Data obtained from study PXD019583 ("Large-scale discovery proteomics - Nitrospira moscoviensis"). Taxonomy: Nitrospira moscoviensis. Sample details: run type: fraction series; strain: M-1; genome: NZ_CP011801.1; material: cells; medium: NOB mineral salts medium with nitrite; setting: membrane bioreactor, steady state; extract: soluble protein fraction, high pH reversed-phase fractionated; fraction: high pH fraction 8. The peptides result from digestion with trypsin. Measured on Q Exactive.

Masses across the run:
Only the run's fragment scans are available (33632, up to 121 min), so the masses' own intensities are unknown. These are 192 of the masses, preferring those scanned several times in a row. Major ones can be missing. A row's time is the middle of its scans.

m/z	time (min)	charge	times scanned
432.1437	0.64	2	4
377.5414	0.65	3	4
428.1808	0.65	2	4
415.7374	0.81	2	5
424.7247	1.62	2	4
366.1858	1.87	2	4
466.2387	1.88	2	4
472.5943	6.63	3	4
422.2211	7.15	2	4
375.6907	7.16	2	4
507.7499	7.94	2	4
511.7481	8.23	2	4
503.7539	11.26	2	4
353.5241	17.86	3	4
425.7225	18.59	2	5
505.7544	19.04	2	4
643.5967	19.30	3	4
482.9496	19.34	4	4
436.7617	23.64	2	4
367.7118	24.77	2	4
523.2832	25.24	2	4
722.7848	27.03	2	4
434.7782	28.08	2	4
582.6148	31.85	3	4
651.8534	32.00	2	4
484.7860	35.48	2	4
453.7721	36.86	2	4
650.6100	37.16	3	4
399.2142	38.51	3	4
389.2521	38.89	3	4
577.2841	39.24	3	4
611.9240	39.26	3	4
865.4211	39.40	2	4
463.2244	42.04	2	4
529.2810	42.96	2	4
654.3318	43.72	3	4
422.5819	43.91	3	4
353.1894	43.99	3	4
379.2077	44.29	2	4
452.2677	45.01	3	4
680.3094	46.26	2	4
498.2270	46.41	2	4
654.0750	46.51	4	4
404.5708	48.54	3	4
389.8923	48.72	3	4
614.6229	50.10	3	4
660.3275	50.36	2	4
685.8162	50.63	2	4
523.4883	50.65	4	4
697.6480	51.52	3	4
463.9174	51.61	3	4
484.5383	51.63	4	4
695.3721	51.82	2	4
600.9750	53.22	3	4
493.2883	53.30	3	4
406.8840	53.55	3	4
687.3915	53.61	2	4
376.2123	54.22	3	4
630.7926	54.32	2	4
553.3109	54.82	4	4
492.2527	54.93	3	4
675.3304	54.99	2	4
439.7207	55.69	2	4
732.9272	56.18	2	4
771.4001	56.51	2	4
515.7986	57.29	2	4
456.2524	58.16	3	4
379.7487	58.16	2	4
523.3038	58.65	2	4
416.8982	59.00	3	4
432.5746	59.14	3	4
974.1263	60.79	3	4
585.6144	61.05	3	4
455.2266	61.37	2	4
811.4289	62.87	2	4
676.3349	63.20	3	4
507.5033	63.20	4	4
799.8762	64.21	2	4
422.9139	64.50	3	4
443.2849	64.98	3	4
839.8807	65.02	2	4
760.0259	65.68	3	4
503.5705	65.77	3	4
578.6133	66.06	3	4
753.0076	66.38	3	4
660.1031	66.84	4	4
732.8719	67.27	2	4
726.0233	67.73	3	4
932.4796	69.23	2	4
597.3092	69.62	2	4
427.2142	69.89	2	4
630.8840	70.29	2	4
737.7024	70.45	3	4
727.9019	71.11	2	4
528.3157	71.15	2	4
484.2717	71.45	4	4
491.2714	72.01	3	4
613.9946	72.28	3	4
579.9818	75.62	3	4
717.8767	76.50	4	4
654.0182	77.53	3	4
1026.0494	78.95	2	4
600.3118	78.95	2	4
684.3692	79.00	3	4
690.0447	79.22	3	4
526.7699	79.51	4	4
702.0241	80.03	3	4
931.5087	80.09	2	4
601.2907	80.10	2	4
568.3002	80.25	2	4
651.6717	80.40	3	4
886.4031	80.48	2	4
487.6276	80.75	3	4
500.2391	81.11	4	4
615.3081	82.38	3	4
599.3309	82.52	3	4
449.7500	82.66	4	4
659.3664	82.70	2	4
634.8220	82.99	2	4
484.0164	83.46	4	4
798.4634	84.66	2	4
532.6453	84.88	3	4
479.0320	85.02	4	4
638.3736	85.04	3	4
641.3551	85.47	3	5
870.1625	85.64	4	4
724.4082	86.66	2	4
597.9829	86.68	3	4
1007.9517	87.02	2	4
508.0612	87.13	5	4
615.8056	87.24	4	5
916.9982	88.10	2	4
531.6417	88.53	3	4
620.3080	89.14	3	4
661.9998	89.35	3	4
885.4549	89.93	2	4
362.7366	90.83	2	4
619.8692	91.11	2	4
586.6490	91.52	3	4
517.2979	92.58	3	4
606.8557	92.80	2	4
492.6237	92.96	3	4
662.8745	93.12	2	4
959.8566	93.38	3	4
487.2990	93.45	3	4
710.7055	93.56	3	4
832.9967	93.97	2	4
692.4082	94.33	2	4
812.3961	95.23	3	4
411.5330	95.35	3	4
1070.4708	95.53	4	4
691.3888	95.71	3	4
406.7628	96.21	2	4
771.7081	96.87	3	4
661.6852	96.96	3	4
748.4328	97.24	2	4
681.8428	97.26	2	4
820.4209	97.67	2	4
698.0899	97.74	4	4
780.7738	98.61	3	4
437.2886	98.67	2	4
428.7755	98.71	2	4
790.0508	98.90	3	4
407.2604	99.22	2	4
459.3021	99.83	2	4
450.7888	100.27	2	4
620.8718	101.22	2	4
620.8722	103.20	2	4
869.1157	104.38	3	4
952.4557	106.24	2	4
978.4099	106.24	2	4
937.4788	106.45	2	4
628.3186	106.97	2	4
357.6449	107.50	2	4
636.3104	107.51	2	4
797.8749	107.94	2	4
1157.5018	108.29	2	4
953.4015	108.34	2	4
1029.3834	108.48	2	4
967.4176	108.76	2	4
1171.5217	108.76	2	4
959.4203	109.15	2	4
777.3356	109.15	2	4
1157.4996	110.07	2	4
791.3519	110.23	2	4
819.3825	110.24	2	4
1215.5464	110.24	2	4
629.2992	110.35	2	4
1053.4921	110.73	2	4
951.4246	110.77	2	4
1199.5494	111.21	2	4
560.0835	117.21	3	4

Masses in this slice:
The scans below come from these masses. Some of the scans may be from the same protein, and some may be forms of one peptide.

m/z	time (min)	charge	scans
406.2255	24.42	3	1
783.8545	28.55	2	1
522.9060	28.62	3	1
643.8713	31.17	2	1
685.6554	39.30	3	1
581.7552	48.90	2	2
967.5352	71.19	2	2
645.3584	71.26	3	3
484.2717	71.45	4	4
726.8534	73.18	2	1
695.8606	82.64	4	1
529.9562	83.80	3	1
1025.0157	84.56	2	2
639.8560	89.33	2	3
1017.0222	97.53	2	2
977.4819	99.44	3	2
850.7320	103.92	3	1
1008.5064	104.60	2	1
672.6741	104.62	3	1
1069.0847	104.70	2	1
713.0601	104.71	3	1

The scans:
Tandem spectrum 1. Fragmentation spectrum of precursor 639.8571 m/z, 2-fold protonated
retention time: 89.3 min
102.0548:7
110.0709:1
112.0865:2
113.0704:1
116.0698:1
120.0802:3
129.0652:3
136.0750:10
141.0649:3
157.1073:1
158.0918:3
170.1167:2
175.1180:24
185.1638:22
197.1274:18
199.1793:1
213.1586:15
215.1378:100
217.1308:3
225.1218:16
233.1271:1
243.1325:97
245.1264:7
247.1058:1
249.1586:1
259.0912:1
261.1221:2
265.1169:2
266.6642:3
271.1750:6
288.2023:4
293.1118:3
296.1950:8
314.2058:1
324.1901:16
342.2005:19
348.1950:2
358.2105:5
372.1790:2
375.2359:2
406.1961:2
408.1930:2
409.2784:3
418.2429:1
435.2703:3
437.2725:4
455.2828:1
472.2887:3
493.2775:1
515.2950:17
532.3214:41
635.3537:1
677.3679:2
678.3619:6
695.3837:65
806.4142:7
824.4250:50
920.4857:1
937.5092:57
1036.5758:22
Assignment: ELVLEYPFLR [0.99]
Matched peaks:
102.0548: a1
112.0865: imm R-NH3
120.0802: imm F
136.0750: imm Y
157.1073: y1-H2O
158.0918: y1-NH3
175.1180: y1
185.1638: int LV-CO
213.1586: int LV
215.1378: a2
217.1308: int PF-CO
225.1218: b2-H2O
233.1271: int YP-CO
243.1325: b2
245.1264: int PF
261.1221: int YP
265.1169: int EY-CO
271.1750: y2-NH3
288.2023: y2
293.1118: int EY
314.2058: a3
324.1901: b3-H2O
342.2005: b3
348.1950: y5(2+)
358.2105: int PFL
406.1961: int LEY
408.1930: int YPF
418.2429: y3-NH3
435.2703: y3
437.2725: b4-H2O
455.2828: b4
515.2950: y4-NH3
532.3214: y4
678.3619: y5-NH3
695.3837: y5
806.4142: y6-H2O
824.4250: y6
920.4857: y7-NH3
937.5092: y7
1036.5758: y8

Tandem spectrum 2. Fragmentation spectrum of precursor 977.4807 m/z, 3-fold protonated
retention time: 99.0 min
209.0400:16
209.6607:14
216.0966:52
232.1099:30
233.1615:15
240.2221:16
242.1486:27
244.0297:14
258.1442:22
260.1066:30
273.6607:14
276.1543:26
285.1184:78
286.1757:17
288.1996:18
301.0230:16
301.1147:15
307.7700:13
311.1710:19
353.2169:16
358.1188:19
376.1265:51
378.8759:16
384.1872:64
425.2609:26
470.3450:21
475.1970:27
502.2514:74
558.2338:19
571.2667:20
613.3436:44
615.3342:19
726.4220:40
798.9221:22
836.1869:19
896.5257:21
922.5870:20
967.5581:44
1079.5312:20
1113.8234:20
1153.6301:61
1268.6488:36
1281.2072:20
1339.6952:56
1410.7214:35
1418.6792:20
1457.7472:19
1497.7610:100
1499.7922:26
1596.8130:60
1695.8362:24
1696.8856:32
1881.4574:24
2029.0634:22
Assignment: NTC(cam)VLFGDGAGAAVVSAADGEAGILSTHLR picked at isotope +1 [0.99]
Matched peaks:
216.0966: b2
232.1099: int C(cam)V-CO
242.1486: int AAV
258.1442: int VSA
260.1066: int C(cam)V
286.1757: int VVS
288.1996: y2
301.1147: int GDGA
358.1188: b3-H2O
376.1265: b3
425.2609: y3
475.1970: b4
613.3436: y5
726.4220: y6
798.9221: y16(2+)
896.5257: y8
967.5581: y9
1153.6301: y11
1268.6488: y12
1339.6952: y13
1410.7214: y14
1497.7610: y15
1596.8130: y16

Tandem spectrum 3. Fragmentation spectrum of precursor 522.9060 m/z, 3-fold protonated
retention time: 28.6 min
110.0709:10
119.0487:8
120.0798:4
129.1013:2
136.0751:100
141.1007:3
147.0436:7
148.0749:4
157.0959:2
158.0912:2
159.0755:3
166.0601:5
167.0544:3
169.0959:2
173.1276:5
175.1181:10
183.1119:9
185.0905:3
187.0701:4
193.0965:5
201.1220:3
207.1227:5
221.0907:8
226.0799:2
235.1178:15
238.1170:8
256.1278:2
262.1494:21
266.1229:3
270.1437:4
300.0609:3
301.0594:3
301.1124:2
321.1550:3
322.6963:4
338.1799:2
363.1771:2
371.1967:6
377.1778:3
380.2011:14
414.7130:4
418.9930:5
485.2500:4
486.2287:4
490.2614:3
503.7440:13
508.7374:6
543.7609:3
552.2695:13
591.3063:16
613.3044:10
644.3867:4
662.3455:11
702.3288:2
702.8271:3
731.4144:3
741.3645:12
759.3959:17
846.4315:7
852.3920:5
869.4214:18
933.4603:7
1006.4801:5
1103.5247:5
Assignment: YGENPHQQGAFYR [0.99]
Matched peaks:
110.0709: imm H
120.0798: imm F
136.0751: imm Y
158.0912: y1-NH3
159.0755: int GE-CO
175.1181: y1
187.0701: int GE
193.0965: a2
207.1227: int PH-CO
221.0907: b2
235.1178: int PH
266.1229: int HQ
301.1124: int GEN
321.1550: y2-NH3
338.1799: y2
363.1771: int PHQ
485.2500: y3
503.7440: y8(2+)
543.7609: y9-NH3(2+)
552.2695: y9(2+)
613.3044: y5
702.3288: y12(2+)
702.8271: y12(2+) isotope
741.3645: y6
852.3920: y7-NH3
869.4214: y7
1006.4801: y8
1103.5247: y9

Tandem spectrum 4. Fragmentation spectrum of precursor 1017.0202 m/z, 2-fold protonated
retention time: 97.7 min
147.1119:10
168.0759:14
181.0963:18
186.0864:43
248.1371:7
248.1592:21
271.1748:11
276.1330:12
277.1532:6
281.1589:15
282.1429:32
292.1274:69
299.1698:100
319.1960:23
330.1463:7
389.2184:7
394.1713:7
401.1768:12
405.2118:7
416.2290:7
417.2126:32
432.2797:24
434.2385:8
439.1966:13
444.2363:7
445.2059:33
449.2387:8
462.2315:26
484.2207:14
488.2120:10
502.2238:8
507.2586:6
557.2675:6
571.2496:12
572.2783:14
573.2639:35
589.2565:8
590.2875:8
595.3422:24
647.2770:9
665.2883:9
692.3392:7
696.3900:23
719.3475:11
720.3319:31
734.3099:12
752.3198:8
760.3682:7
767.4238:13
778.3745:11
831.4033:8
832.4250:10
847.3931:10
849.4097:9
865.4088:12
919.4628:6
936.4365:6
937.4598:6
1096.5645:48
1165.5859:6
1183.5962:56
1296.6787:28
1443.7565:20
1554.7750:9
Assignment: QGLYQFISPTMATYLATK [0.99]
Matched peaks:
147.1119: y1
168.0759: b2-H2O
186.0864: b2
248.1371: int QF-CO
248.1592: y2
271.1748: a3
276.1330: int QF
277.1532: int LY
281.1589: b3-H2O
282.1429: b3-NH3
292.1274: int YQ
299.1698: b3
319.1960: y3
330.1463: int PTM
389.2184: int QFI
405.2118: int LYQ
432.2797: y4
434.2385: a4
439.1966: int YQF
445.2059: b4-NH3
449.2387: int ATYL
462.2315: b4
572.2783: b5-H2O
573.2639: b5-NH3
590.2875: b5
595.3422: y5
665.2883: int PTMATY
696.3900: y6
719.3475: b6-H2O
720.3319: b6-NH3
767.4238: y7
832.4250: b7-H2O
919.4628: b8-H2O
1096.5645: y10
1165.5859: y11-H2O
1183.5962: y11
1296.6787: y12
1443.7565: y13
1554.7750: y14-NH3

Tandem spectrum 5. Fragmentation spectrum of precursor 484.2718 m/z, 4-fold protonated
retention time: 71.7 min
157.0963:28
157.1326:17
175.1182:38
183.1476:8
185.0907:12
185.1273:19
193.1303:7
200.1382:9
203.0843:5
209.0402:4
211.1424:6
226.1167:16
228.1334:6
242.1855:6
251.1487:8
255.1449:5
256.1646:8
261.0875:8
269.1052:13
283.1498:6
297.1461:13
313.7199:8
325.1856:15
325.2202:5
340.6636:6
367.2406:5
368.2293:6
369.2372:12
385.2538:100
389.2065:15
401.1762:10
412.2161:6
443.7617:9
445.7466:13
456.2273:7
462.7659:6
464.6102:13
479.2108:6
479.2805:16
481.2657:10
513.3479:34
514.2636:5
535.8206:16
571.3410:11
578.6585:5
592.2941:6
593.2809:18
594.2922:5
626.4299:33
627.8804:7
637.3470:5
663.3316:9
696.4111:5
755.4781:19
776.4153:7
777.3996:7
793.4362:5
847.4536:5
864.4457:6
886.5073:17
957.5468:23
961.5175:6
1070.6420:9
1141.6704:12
Assignment: SPQVMHLALAMELKPLR [0.99]
Matched peaks:
157.0963: a2
157.1326: int LA-CO
175.1182: y1
183.1476: int PL-CO
185.0907: b2
185.1273: int LA
193.1303: y3(2+)
200.1382: int QV-CO
203.0843: int AM
211.1424: int PL
226.1167: int PQ
228.1334: int QV
242.1855: int LK
251.1487: int HL
256.1646: int ALA
261.0875: int ME
269.1052: int MH
313.7199: y5(2+)
325.1856: int PQV
340.6636: b6(2+)
367.2406: y3-H2O
368.2293: y3-NH3
369.2372: y6-H2O(2+)
385.2538: y3
412.2161: b4
443.7617: y7(2+)
456.2273: int PQVM
464.6102: y12(3+)
479.2805: y8(2+)
513.3479: y4
535.8206: y9(2+)
571.3410: y10(2+)
593.2809: int PQVMH
626.4299: y5
627.8804: y11(2+)
696.4111: y12(2+)
755.4781: y6
864.4457: b8
886.5073: y7
957.5468: y8
1070.6420: y9
1141.6704: y10

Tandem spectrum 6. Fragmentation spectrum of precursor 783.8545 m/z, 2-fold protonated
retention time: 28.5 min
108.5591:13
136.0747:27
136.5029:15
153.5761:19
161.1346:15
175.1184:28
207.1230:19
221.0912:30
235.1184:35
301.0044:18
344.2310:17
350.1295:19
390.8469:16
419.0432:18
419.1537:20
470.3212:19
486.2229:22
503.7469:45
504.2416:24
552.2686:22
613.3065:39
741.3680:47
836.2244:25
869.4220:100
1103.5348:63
The same neutral mass as scan 3, at another charge and at about the same time. Recurring here: that scan's b2, y1, y5, y6, y7, y8(2+), y9 and y9(2+).
Assignment: YGENPHQQGAFYR [0.99]
Matched peaks:
136.0747: imm Y
175.1184: y1
207.1230: int PH-CO
221.0912: b2
235.1184: int PH
350.1295: b3
503.7469: y8(2+)
552.2686: y9(2+)
613.3065: y5
741.3680: y6
869.4220: y7
1103.5348: y9

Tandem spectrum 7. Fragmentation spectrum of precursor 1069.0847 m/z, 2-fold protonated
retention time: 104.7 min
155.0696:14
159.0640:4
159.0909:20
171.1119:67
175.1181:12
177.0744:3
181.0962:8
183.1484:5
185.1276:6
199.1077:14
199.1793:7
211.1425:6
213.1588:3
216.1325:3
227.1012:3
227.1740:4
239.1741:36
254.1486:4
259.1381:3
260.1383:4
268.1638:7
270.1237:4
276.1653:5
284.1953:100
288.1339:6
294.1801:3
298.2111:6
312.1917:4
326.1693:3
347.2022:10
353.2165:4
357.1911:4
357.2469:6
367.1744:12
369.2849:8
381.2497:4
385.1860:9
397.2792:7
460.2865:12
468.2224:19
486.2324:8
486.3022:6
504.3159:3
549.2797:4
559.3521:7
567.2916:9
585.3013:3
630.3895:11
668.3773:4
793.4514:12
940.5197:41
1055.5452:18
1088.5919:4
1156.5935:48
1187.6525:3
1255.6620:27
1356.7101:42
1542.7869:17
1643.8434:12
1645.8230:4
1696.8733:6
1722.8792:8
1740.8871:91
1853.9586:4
Assignment: VAILPTWTVTDFYAVLATR [0.99]
Matched peaks:
159.0909: imm W
171.1119: b2
175.1181: y1
181.0962: int PT-H2O
183.1484: int LP-CO
185.1276: int AI
199.1077: int PT
199.1793: int IL-CO
211.1425: int LP
213.1588: int VL
227.1740: int IL
259.1381: y2-NH3
260.1383: int TW-CO
270.1237: int TW-H2O
276.1653: y2
284.1953: b3
288.1339: int TW
294.1801: int LPT-H2O
298.2111: int AIL
312.1917: int LPT
347.2022: y3
367.1744: int PTW-H2O
369.2849: a4
385.1860: int PTW
397.2792: b4
460.2865: y4
486.2324: int PTWT
559.3521: y5
585.3013: int PTWTV
630.3895: y6
793.4514: y7
940.5197: y8
1055.5452: y9
1156.5935: y10
1255.6620: y11
1356.7101: y12
1542.7869: y13
1643.8434: y14
1722.8792: y15-H2O
1740.8871: y15
1853.9586: y16

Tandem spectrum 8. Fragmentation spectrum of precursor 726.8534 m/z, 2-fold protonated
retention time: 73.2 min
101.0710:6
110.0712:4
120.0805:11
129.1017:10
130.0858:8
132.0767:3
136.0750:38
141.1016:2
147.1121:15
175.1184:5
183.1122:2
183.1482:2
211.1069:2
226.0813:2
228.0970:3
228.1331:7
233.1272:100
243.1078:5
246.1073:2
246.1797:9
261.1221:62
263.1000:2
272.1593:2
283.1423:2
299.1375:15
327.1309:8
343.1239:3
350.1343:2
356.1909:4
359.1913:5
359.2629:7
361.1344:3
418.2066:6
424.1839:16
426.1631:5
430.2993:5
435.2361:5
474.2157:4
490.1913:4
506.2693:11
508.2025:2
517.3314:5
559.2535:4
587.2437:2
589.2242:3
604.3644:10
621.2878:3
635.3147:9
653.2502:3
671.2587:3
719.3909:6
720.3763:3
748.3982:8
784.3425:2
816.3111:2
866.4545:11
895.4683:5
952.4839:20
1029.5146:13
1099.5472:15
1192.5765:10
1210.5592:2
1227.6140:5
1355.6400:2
Assignment: PYYYFDSSALVK [0.99]
Matched peaks:
120.0805: imm F
129.1017: y1-H2O
130.0858: y1-NH3
136.0750: imm Y
147.1121: y1
228.0970: int SSA-H2O
233.1272: a2
243.1078: b2-H2O
246.1073: int SSA
246.1797: y2
261.1221: b2
263.1000: int FD
272.1593: int SAL
299.1375: int YY-CO
327.1309: int YY
350.1343: int FDS
359.1913: int SSAL
359.2629: y3
361.1344: int DSSA
424.1839: b3
426.1631: int YFD
430.2993: y4
490.1913: int YYY
517.3314: y5
559.2535: a4
587.2437: b4
589.2242: int YYFD
604.3644: y6
719.3909: y7
866.4545: y8
1029.5146: y9
1192.5765: y10
1355.6400: y11

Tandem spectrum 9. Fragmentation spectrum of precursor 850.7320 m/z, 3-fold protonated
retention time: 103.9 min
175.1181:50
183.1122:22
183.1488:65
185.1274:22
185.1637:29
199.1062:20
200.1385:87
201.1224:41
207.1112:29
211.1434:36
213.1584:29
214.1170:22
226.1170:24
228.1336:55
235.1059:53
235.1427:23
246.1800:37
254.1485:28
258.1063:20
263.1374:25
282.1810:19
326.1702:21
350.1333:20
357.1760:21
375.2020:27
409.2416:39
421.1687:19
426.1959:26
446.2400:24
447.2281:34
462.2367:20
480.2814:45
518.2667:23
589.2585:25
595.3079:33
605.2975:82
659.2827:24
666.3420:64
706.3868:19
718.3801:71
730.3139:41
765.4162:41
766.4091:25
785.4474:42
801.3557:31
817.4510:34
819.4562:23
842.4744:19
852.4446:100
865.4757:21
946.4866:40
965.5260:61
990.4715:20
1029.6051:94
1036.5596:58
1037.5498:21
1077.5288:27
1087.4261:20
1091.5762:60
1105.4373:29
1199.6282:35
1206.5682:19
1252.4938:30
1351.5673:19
Assignment: AAAC(cam)DLGAAC(cam)SGFVYALSVADAYVK [0.99]
Matched peaks:
214.1170: b3
246.1800: y2
258.1063: int ADA
350.1333: int DAY
357.1760: int DLGA
409.2416: y3
421.1687: int ADAY
480.2814: y4
595.3079: y5
659.2827: b7
666.3420: y6
730.3139: b8
765.4162: y7
801.3557: b9
852.4446: y8
965.5260: y9
1036.5596: y10
1087.4261: b12-H2O
1105.4373: b12
1199.6282: y11
1252.4938: b13
1351.5673: b14

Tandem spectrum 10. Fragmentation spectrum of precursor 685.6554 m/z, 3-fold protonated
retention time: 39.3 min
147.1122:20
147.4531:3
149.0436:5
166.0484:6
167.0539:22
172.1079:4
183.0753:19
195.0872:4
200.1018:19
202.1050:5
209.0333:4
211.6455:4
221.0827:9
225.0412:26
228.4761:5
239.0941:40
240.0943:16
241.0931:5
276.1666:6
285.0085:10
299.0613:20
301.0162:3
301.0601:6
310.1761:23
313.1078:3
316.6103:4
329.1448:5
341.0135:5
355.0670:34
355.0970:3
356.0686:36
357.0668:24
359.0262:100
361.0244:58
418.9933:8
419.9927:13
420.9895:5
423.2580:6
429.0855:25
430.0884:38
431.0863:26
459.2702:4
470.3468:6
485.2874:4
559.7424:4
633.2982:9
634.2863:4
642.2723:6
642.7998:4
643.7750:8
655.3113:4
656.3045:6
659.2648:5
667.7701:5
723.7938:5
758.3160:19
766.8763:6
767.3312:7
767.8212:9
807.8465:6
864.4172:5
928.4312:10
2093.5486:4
Assignment: AQEGHITRDDC(cam)YSVLYK [0.99]
Matched peaks:
147.1122: y1
172.1079: a2
183.0753: b2-NH3
200.1018: b2
310.1761: y2
329.1448: b3
423.2580: y3
642.2723: b11(2+)
758.3160: b13-H2O(2+)
766.8763: y12(2+)
807.8465: b14-H2O(2+)
928.4312: y15(2+)

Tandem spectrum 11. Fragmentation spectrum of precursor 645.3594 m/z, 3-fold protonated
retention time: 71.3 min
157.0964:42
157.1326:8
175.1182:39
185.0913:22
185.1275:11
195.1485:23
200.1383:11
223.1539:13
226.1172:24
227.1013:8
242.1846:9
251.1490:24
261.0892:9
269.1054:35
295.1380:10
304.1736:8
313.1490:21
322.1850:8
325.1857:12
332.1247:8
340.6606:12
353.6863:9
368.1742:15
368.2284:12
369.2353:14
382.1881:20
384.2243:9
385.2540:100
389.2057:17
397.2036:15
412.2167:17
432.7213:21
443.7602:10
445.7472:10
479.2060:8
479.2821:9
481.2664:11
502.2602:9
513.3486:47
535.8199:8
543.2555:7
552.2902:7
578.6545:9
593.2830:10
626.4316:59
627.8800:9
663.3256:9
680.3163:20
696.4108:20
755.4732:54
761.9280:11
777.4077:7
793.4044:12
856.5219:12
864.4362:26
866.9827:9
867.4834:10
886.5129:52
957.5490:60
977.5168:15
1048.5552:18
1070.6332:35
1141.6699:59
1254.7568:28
The same neutral mass as scan 5, at another charge and at about the same time. The peaks in common include that scan's y7(2+), y8, y8(2+), y9, y9(2+), y10, y11(2+) and y12(2+).
Assignment: SPQVMHLALAMELKPLR [0.99]
Matched peaks:
157.0964: a2
157.1326: int LA-CO
175.1182: y1
185.0913: b2
185.1275: int LA
223.1539: int HL-CO
226.1172: int PQ
242.1846: int LK
251.1490: int HL
261.0892: int ME
269.1054: int MH
295.1380: b3-H2O
313.1490: b3
322.1850: int HLA
325.1857: int PQV
332.1247: int AME
340.6606: b6(2+)
368.1742: int VMH
368.2284: y3-NH3
369.2353: y6-H2O(2+)
382.1881: int MHL
384.2243: a4
385.2540: y3
397.2036: b7(2+)
412.2167: b4
432.7213: b8(2+)
443.7602: y7(2+)
479.2821: y8(2+)
513.3486: y4
535.8199: y9(2+)
543.2555: b5
593.2830: int PQVMH
626.4316: y5
627.8800: y11(2+)
680.3163: b6
696.4108: y12(2+)
755.4732: y6
761.9280: y13(2+)
793.4044: b7
864.4362: b8
866.9827: y15-NH3(2+)
867.4834: y15-NH3(2+) isotope
886.5129: y7
957.5490: y8
977.5168: b9
1048.5552: b10
1070.6332: y9
1141.6699: y10
1254.7568: y11

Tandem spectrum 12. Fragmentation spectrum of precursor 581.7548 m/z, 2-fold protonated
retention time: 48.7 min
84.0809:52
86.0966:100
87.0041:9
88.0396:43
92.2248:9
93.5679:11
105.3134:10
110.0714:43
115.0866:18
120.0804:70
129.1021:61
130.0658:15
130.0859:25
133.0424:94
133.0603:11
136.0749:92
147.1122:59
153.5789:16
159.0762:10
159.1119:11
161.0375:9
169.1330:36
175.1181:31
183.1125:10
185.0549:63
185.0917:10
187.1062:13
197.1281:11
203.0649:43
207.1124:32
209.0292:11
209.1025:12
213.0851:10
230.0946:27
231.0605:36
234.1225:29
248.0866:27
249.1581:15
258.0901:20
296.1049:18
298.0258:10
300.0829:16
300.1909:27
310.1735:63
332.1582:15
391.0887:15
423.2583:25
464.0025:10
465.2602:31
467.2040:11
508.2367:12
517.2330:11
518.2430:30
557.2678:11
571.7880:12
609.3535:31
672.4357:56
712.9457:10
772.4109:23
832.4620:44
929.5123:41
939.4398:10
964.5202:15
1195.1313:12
Compared with scan 10, the neutral mass is about 892.45 Da lighter. Shared peaks include that scan's y1, y2 and y3.
Assignment: DDC(cam)YSVLYK [0.99]
Matched peaks:
84.0809: imm K-NH3
86.0966: imm L/I
88.0396: a1
129.1021: y1-H2O
130.0859: y1-NH3
133.0424: imm C(cam)
136.0749: imm Y
147.1122: y1
203.0649: a2
231.0605: b2
300.1909: int SVL
310.1735: y2
391.0887: b3
423.2583: y3
609.3535: y5
772.4109: y6

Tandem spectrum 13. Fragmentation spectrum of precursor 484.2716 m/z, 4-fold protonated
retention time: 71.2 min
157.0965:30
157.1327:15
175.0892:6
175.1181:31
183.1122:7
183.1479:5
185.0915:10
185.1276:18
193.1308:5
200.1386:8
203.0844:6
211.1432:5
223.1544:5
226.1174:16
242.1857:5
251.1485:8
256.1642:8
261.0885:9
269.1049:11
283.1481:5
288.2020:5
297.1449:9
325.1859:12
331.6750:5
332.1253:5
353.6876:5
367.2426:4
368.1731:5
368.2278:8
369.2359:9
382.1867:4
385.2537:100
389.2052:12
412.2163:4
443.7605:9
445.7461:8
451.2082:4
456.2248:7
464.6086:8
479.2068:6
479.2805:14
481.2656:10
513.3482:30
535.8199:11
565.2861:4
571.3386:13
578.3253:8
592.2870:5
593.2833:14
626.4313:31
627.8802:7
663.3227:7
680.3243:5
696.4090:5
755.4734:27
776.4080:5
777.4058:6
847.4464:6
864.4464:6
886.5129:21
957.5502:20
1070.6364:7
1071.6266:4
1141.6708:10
Same precursor as scan 5 and at about the same time. Shared peaks include scan 5's y8(2+), y9, y9(2+), y10, y10(2+), y11(2+), y12(2+) and y12(3+).
Assignment: SPQVMHLALAMELKPLR [0.99]
Matched peaks:
157.0965: a2
157.1327: int LA-CO
175.0892: int AM-CO
175.1181: y1
183.1479: int PL-CO
185.0915: b2
185.1276: int LA
193.1308: y3(2+)
203.0844: int AM
211.1432: int PL
223.1544: int HL-CO
226.1174: int PQ
242.1857: int LK
251.1485: int HL
256.1642: int ALA
261.0885: int ME
269.1049: int MH
288.2020: y2
325.1859: int PQV
332.1253: int AME
367.2426: y3-H2O
368.1731: int VMH
368.2278: y3-NH3
369.2359: y6-H2O(2+)
382.1867: int MHL
385.2537: y3
412.2163: b4
443.7605: y7(2+)
456.2248: int PQVM
464.6086: y12(3+)
479.2805: y8(2+)
513.3482: y4
535.8199: y9(2+)
571.3386: y10(2+)
593.2833: int PQVMH
626.4313: y5
627.8802: y11(2+)
696.4090: y12(2+)
755.4734: y6
886.5129: y7
957.5502: y8
1070.6364: y9
1141.6708: y10

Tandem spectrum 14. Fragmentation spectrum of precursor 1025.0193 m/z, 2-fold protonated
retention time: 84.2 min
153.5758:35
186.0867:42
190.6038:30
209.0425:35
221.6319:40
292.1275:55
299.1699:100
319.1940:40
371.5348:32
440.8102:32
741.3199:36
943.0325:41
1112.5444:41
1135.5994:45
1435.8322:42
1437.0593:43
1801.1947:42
Against scan 4, this peptide measures about 16.00 Da heavier. Recurring here: that scan's b2, b3 and y3. Shifted by that mass: scan 4's y10 to 1112.5444.
Assignment: QGLYQFISPTM(ox)ATYLATK [0.90]
Matched peaks:
186.0867: b2
299.1699: b3
319.1940: y3
1112.5444: y10
1135.5994: b10

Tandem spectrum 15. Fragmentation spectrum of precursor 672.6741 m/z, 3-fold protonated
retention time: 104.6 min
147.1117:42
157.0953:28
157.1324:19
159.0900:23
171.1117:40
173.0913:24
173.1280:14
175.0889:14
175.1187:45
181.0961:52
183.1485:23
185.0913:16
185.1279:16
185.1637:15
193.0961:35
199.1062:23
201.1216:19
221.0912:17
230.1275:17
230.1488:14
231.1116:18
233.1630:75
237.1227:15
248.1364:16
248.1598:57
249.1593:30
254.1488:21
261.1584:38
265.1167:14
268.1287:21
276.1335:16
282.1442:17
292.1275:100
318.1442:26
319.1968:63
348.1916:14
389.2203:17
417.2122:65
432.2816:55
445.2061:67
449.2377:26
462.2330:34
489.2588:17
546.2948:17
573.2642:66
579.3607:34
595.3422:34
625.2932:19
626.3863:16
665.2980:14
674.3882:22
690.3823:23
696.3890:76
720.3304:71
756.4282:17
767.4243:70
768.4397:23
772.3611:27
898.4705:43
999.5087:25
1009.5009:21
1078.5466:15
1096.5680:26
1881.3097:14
Compared with scan 4, the neutral mass is about 17.03 Da lighter. Shared peaks include scan 4's y1, y2, y3, y4, y5, y6, y7 and y10. Moved by the same mass: that scan's b3 to 282.1442, b4 to 445.2061, b5 to 573.2642.
Assignment: (pyro)-QGLYQFISPTMATYLATK [0.99]
Matched peaks:
147.1117: y1
230.1488: y2-H2O
248.1598: y2
254.1488: a3
265.1167: b3-NH3
282.1442: b3
319.1968: y3
348.1916: int FIS
417.2122: a4
432.2816: y4
445.2061: b4
449.2377: int ATYL
462.2330: int GLYQ
573.2642: b5
595.3422: y5
665.2980: int PTMATY
696.3890: y6
720.3304: b6
767.4243: y7
898.4705: y8
999.5087: y9
1078.5466: y10-H2O
1096.5680: y10

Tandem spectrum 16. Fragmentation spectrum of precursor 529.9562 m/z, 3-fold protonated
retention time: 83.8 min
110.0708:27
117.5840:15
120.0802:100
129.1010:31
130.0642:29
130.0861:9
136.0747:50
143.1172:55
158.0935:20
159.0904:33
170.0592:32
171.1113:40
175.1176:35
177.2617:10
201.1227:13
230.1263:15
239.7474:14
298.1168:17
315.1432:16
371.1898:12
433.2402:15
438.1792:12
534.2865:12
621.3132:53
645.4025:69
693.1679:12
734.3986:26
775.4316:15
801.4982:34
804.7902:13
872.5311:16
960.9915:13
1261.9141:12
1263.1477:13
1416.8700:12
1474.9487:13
Assignment: GLEALGAEILSTGGTAK [0.90]
Matched peaks:
129.1010: y1-H2O
130.0861: y1-NH3
143.1172: a2
171.1113: b2
201.1227: y2-NH3
371.1898: b4
433.2402: y5
534.2865: y6
621.3132: y7
734.3986: y8

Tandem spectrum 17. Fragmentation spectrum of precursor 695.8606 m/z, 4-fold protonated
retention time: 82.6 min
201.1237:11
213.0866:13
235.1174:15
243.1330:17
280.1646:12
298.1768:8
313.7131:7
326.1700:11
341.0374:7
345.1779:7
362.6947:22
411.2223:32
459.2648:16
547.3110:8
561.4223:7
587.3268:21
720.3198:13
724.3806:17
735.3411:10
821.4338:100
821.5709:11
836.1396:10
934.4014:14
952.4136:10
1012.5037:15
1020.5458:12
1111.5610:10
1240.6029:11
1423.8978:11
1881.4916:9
Assignment: ETLEVNGLRVEDLDLYVPHQANVR picked at isotope +1 [0.35]; ETLEVN(deam)GLRVEDLDLYVPHQANVR [0.25]; anything else [0.40]
The extra dalton could be deamidation or an isotope peak.
Matched peaks for the leading candidate:
213.0866: b2-H2O
235.1174: int PH
243.1330: int LE
326.1700: b3-H2O
362.6947: y6(2+)
411.2223: y7(2+)
459.2648: y4
587.3268: y5
724.3806: y6
821.4338: y7

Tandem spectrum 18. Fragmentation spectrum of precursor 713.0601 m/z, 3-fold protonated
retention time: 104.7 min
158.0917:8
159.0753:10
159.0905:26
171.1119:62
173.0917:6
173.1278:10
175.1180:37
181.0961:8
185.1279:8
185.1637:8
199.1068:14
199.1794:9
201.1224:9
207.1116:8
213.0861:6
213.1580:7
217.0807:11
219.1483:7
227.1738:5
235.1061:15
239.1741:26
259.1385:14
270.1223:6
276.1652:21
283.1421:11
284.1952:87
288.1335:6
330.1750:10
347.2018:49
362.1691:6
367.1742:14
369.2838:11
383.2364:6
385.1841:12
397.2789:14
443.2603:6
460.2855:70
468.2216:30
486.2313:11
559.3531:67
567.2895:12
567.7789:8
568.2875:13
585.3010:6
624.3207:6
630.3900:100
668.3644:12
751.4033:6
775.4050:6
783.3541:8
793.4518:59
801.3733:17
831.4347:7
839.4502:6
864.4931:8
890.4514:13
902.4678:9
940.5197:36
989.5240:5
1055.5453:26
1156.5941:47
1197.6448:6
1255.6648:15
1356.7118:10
Same neutral mass as scan 7, in a different charge state and at about the same time. Recurring here: scan 7's y5, y6, y7, y8, y9, y10, y11 and y12.
Assignment: VAILPTWTVTDFYAVLATR [0.99]
Matched peaks:
158.0917: y1-NH3
159.0905: imm W
171.1119: b2
173.0917: int AT
173.1278: int TV-CO
175.1180: y1
181.0961: int PT-H2O
185.1279: int AI
185.1637: int VL-CO
199.1068: int PT
199.1794: int IL-CO
201.1224: int TV
207.1116: int YA-CO
213.1580: int VL
217.0807: int TD
227.1738: int IL
235.1061: int YA
259.1385: y2-NH3
270.1223: int TW-H2O
276.1652: y2
284.1952: b3
288.1335: int TW
330.1750: y3-NH3
347.2018: y3
367.1742: int PTW-H2O
369.2838: a4
385.1841: int PTW
397.2789: b4
443.2603: y4-NH3
460.2855: y4
486.2313: int PTWT
559.3531: y5
585.3010: int PTWTV
630.3900: y6
793.4518: y7
864.4931: b8-H2O
940.5197: y8
1055.5453: y9
1156.5941: y10
1197.6448: b11
1255.6648: y11
1356.7118: y12

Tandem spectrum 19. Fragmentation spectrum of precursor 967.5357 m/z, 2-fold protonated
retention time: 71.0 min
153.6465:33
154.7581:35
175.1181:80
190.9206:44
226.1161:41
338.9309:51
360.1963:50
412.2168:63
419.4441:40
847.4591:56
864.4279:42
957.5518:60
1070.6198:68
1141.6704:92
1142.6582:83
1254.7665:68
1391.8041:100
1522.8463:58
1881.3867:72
The same neutral mass as scan 13, at another charge and at about the same time. Recurring here: that scan's b4, y1, y8, y9 and y10.
Assignment: SPQVMHLALAMELKPLR [0.90]
Matched peaks:
175.1181: y1
226.1161: int PQ
412.2168: b4
864.4279: b8
957.5518: y8
1070.6198: y9
1141.6704: y10
1254.7665: y11
1391.8041: y12
1522.8463: y13

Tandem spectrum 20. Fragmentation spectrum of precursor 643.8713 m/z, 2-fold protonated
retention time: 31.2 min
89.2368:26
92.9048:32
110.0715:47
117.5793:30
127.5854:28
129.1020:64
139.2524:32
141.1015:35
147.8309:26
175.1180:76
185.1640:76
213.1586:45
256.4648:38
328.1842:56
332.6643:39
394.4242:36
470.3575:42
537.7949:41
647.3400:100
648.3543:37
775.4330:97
Assignment: VLDALKGNTVTR [0.90]
Matched peaks:
175.1180: y1
185.1640: a2
213.1586: b2
328.1842: b3
537.7949: y10(2+)
647.3400: y6
775.4330: y7

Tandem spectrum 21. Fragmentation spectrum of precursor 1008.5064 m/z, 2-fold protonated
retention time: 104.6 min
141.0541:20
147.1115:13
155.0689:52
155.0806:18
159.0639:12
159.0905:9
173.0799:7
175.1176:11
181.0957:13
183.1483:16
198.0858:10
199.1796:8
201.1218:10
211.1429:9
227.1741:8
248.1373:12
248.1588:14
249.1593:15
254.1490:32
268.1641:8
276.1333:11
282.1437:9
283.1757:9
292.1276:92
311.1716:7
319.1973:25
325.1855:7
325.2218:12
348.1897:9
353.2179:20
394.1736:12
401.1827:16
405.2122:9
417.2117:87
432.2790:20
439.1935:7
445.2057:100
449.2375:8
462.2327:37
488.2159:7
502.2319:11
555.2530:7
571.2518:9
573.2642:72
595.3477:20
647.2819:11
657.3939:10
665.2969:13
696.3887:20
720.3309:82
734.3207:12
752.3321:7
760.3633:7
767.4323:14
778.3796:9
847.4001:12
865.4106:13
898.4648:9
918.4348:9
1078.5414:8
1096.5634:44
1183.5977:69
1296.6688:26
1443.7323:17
The same neutral mass as scan 15, in a different charge state and at about the same time. The peaks in common include that scan's y2, y3, y4, y5, y6, y7, y8 and y10.
Assignment: (pyro)-QGLYQFISPTMATYLATK [0.99]
Matched peaks:
147.1115: y1
201.1218: int IS
248.1373: int QF-CO
248.1588: y2
254.1490: a3
276.1333: int QF
282.1437: b3
292.1276: int YQ
319.1973: y3
348.1897: int FIS
401.1827: int PTMA
405.2122: int LYQ
417.2117: a4
432.2790: y4
439.1935: int YQF
445.2057: b4
449.2375: int ATYL
462.2327: int GLYQ
502.2319: int PTMAT
555.2530: b5-H2O
573.2642: b5
595.3477: y5
665.2969: int PTMATY
696.3887: y6
720.3309: b6
767.4323: y7
898.4648: y8
1096.5634: y10
1183.5977: y11
1296.6688: y12

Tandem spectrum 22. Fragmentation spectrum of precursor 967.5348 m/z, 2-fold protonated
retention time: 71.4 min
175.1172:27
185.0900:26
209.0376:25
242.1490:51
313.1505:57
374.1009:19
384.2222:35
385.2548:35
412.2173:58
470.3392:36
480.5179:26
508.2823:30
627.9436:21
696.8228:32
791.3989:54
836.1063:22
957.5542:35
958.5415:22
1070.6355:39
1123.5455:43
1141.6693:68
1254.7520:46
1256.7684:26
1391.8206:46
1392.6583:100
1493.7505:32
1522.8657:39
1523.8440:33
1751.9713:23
The same neutral mass as scan 11, at another charge and at about the same time. The peaks in common include scan 11's b3, b4, y1, y3, y8, y9, y10 and y11.
Assignment: SPQVMHLALAMELKPLR [0.99]
Matched peaks:
175.1172: y1
185.0900: b2
313.1505: b3
384.2222: a4
385.2548: y3
412.2173: b4
957.5542: y8
958.5415: p-H2O(2+)
1070.6355: y9
1141.6693: y10
1254.7520: y11
1391.8206: y12
1522.8657: y13

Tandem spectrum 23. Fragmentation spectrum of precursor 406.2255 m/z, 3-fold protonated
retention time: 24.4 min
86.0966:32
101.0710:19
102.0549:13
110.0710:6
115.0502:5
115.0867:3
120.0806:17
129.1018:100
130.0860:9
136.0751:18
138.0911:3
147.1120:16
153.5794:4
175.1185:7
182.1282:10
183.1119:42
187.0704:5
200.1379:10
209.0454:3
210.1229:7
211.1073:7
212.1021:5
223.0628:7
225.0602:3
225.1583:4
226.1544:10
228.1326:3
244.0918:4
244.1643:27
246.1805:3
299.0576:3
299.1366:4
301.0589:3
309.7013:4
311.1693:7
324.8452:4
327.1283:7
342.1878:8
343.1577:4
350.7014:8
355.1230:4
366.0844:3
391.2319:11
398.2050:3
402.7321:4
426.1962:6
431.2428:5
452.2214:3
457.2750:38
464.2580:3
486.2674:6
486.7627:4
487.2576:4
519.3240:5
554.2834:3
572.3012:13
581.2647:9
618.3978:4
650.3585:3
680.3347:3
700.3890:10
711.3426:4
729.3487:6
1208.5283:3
Assignment: QVQGGEVKFPK [0.99]
Matched peaks:
101.0710: a1
102.0549: imm E
120.0806: imm F
129.1018: y1-H2O
130.0860: y1-NH3
147.1120: y1
200.1379: a2
210.1229: b2-H2O
211.1073: b2-NH3
226.1544: y2-H2O
228.1326: b2
244.0918: int GGE
244.1643: y2
309.7013: y5(2+)
343.1577: int GGEV
391.2319: y3
402.7321: y7(2+)
431.2428: y8(2+)
452.2214: b5-H2O
486.2674: y9-H2O(2+)
486.7627: y9-NH3(2+)
487.2576: b9(2+)
519.3240: y4
581.2647: b6-H2O
618.3978: y5
680.3347: b7-H2O

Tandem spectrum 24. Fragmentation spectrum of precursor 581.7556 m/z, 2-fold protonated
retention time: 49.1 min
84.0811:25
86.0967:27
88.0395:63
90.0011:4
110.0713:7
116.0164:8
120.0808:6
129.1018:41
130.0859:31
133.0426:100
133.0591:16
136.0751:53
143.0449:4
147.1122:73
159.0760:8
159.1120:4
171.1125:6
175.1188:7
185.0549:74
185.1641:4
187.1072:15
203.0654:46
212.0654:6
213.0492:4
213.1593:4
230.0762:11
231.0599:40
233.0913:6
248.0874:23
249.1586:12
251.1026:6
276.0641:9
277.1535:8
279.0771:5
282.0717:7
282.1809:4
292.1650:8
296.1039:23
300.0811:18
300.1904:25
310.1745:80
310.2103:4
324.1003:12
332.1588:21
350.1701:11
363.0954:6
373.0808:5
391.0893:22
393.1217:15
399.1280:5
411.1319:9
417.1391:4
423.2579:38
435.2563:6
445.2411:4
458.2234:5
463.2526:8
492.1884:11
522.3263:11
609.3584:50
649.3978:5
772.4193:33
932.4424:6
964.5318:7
Same precursor as scan 12 and at about the same time. Recurring here: scan 12's b2, b3, y1, y2, y3, y5 and y6.
Assignment: DDC(cam)YSVLYK [0.99]
Matched peaks:
84.0811: imm K-NH3
86.0967: imm L/I
88.0395: a1
129.1018: y1-H2O
130.0859: y1-NH3
133.0426: imm C(cam)
136.0751: imm Y
147.1122: y1
159.1120: int SV-CO
185.1641: int VL-CO
187.1072: int SV
203.0654: a2
213.0492: b2-H2O
213.1593: int VL
231.0599: b2
233.0913: int YS-H2O
249.1586: int LY-CO
251.1026: int YS
276.0641: int DC(cam)
277.1535: int LY
282.1809: int SVL-H2O
292.1650: y2-H2O
296.1039: int C(cam)Y-CO
300.1904: int SVL
310.1745: y2
324.1003: int C(cam)Y
332.1588: int YSV-H2O
350.1701: int YSV
363.0954: a3
373.0808: b3-H2O
391.0893: b3
393.1217: int C(cam)YS-H2O
411.1319: int C(cam)YS
423.2579: y3
463.2526: int YSVL
522.3263: y4
609.3584: y5
772.4193: y6
932.4424: y7

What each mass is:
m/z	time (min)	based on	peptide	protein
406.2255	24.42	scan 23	QVQGGEVKFPK	purH
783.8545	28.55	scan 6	YGENPHQQGAFYR	purH
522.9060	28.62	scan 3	YGENPHQQGAFYR	purH
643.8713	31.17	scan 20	VLDALKGNTVTR	purH
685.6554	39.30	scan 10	AQEGHITRDDC(cam)YSVLYK	PIN domain-containing protein (A0A0K2GG26)
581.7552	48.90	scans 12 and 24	DDC(cam)YSVLYK	PIN domain-containing protein (A0A0K2GG26)
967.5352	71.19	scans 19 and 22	SPQVMHLALAMELKPLR	PIN domain-containing protein (A0A0K2GG26)
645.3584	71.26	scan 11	SPQVMHLALAMELKPLR	PIN domain-containing protein (A0A0K2GG26)
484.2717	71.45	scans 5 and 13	SPQVMHLALAMELKPLR	PIN domain-containing protein (A0A0K2GG26)
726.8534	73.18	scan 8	PYYYFDSSALVK	PIN domain-containing protein (A0A0K2GG26)
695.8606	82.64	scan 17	ETLEVNGLRVEDLDLYVPHQANVR picked at isotope +1 (only a guess)	fabH, if the peptide is right
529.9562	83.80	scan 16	GLEALGAEILSTGGTAK	purH
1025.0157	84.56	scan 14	QGLYQFISPTM(ox)ATYLATK	PIN domain-containing protein (A0A0K2GG26)
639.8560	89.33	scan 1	ELVLEYPFLR	PIN domain-containing protein (A0A0K2GG26)
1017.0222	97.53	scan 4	QGLYQFISPTMATYLATK	PIN domain-containing protein (A0A0K2GG26)
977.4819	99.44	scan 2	NTC(cam)VLFGDGAGAAVVSAADGEAGILSTHLR picked at isotope +1	fabH
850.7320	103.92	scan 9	AAAC(cam)DLGAAC(cam)SGFVYALSVADAYVK	fabH
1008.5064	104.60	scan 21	(pyro)-QGLYQFISPTMATYLATK	PIN domain-containing protein (A0A0K2GG26)
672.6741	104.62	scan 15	(pyro)-QGLYQFISPTMATYLATK	PIN domain-containing protein (A0A0K2GG26)
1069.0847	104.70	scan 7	VAILPTWTVTDFYAVLATR	PIN domain-containing protein (A0A0K2GG26)
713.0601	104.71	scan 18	VAILPTWTVTDFYAVLATR	PIN domain-containing protein (A0A0K2GG26)

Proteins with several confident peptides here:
- Scans 1, 4, 5, 7, 8, 10, 11, 12, 13, 14, 15, 18, 19, 21, 22 and 24: 7 peptides of PIN domain-containing protein (NITMOv2_3173, A0A0K2GG26). These scans cover residues 2-13, 34-69 and 76-120 of its 147 residues.
- Scans 2 and 9: 2 peptides of Beta-ketoacyl-[acyl-carrier-protein] synthase III (fabH, A0A0K2G811). These scans cover residues 103-127 and 151-180 of its 324 residues. Scan 17 may belong here too.
- Scans 3, 6, 16, 20 and 23: 4 peptides of Bifunctional purine biosynthesis protein PurH (purH, A0A0K2GBZ2). These scans cover residues 23-39, 155-166, 194-204 and 218-230 of its 517 residues.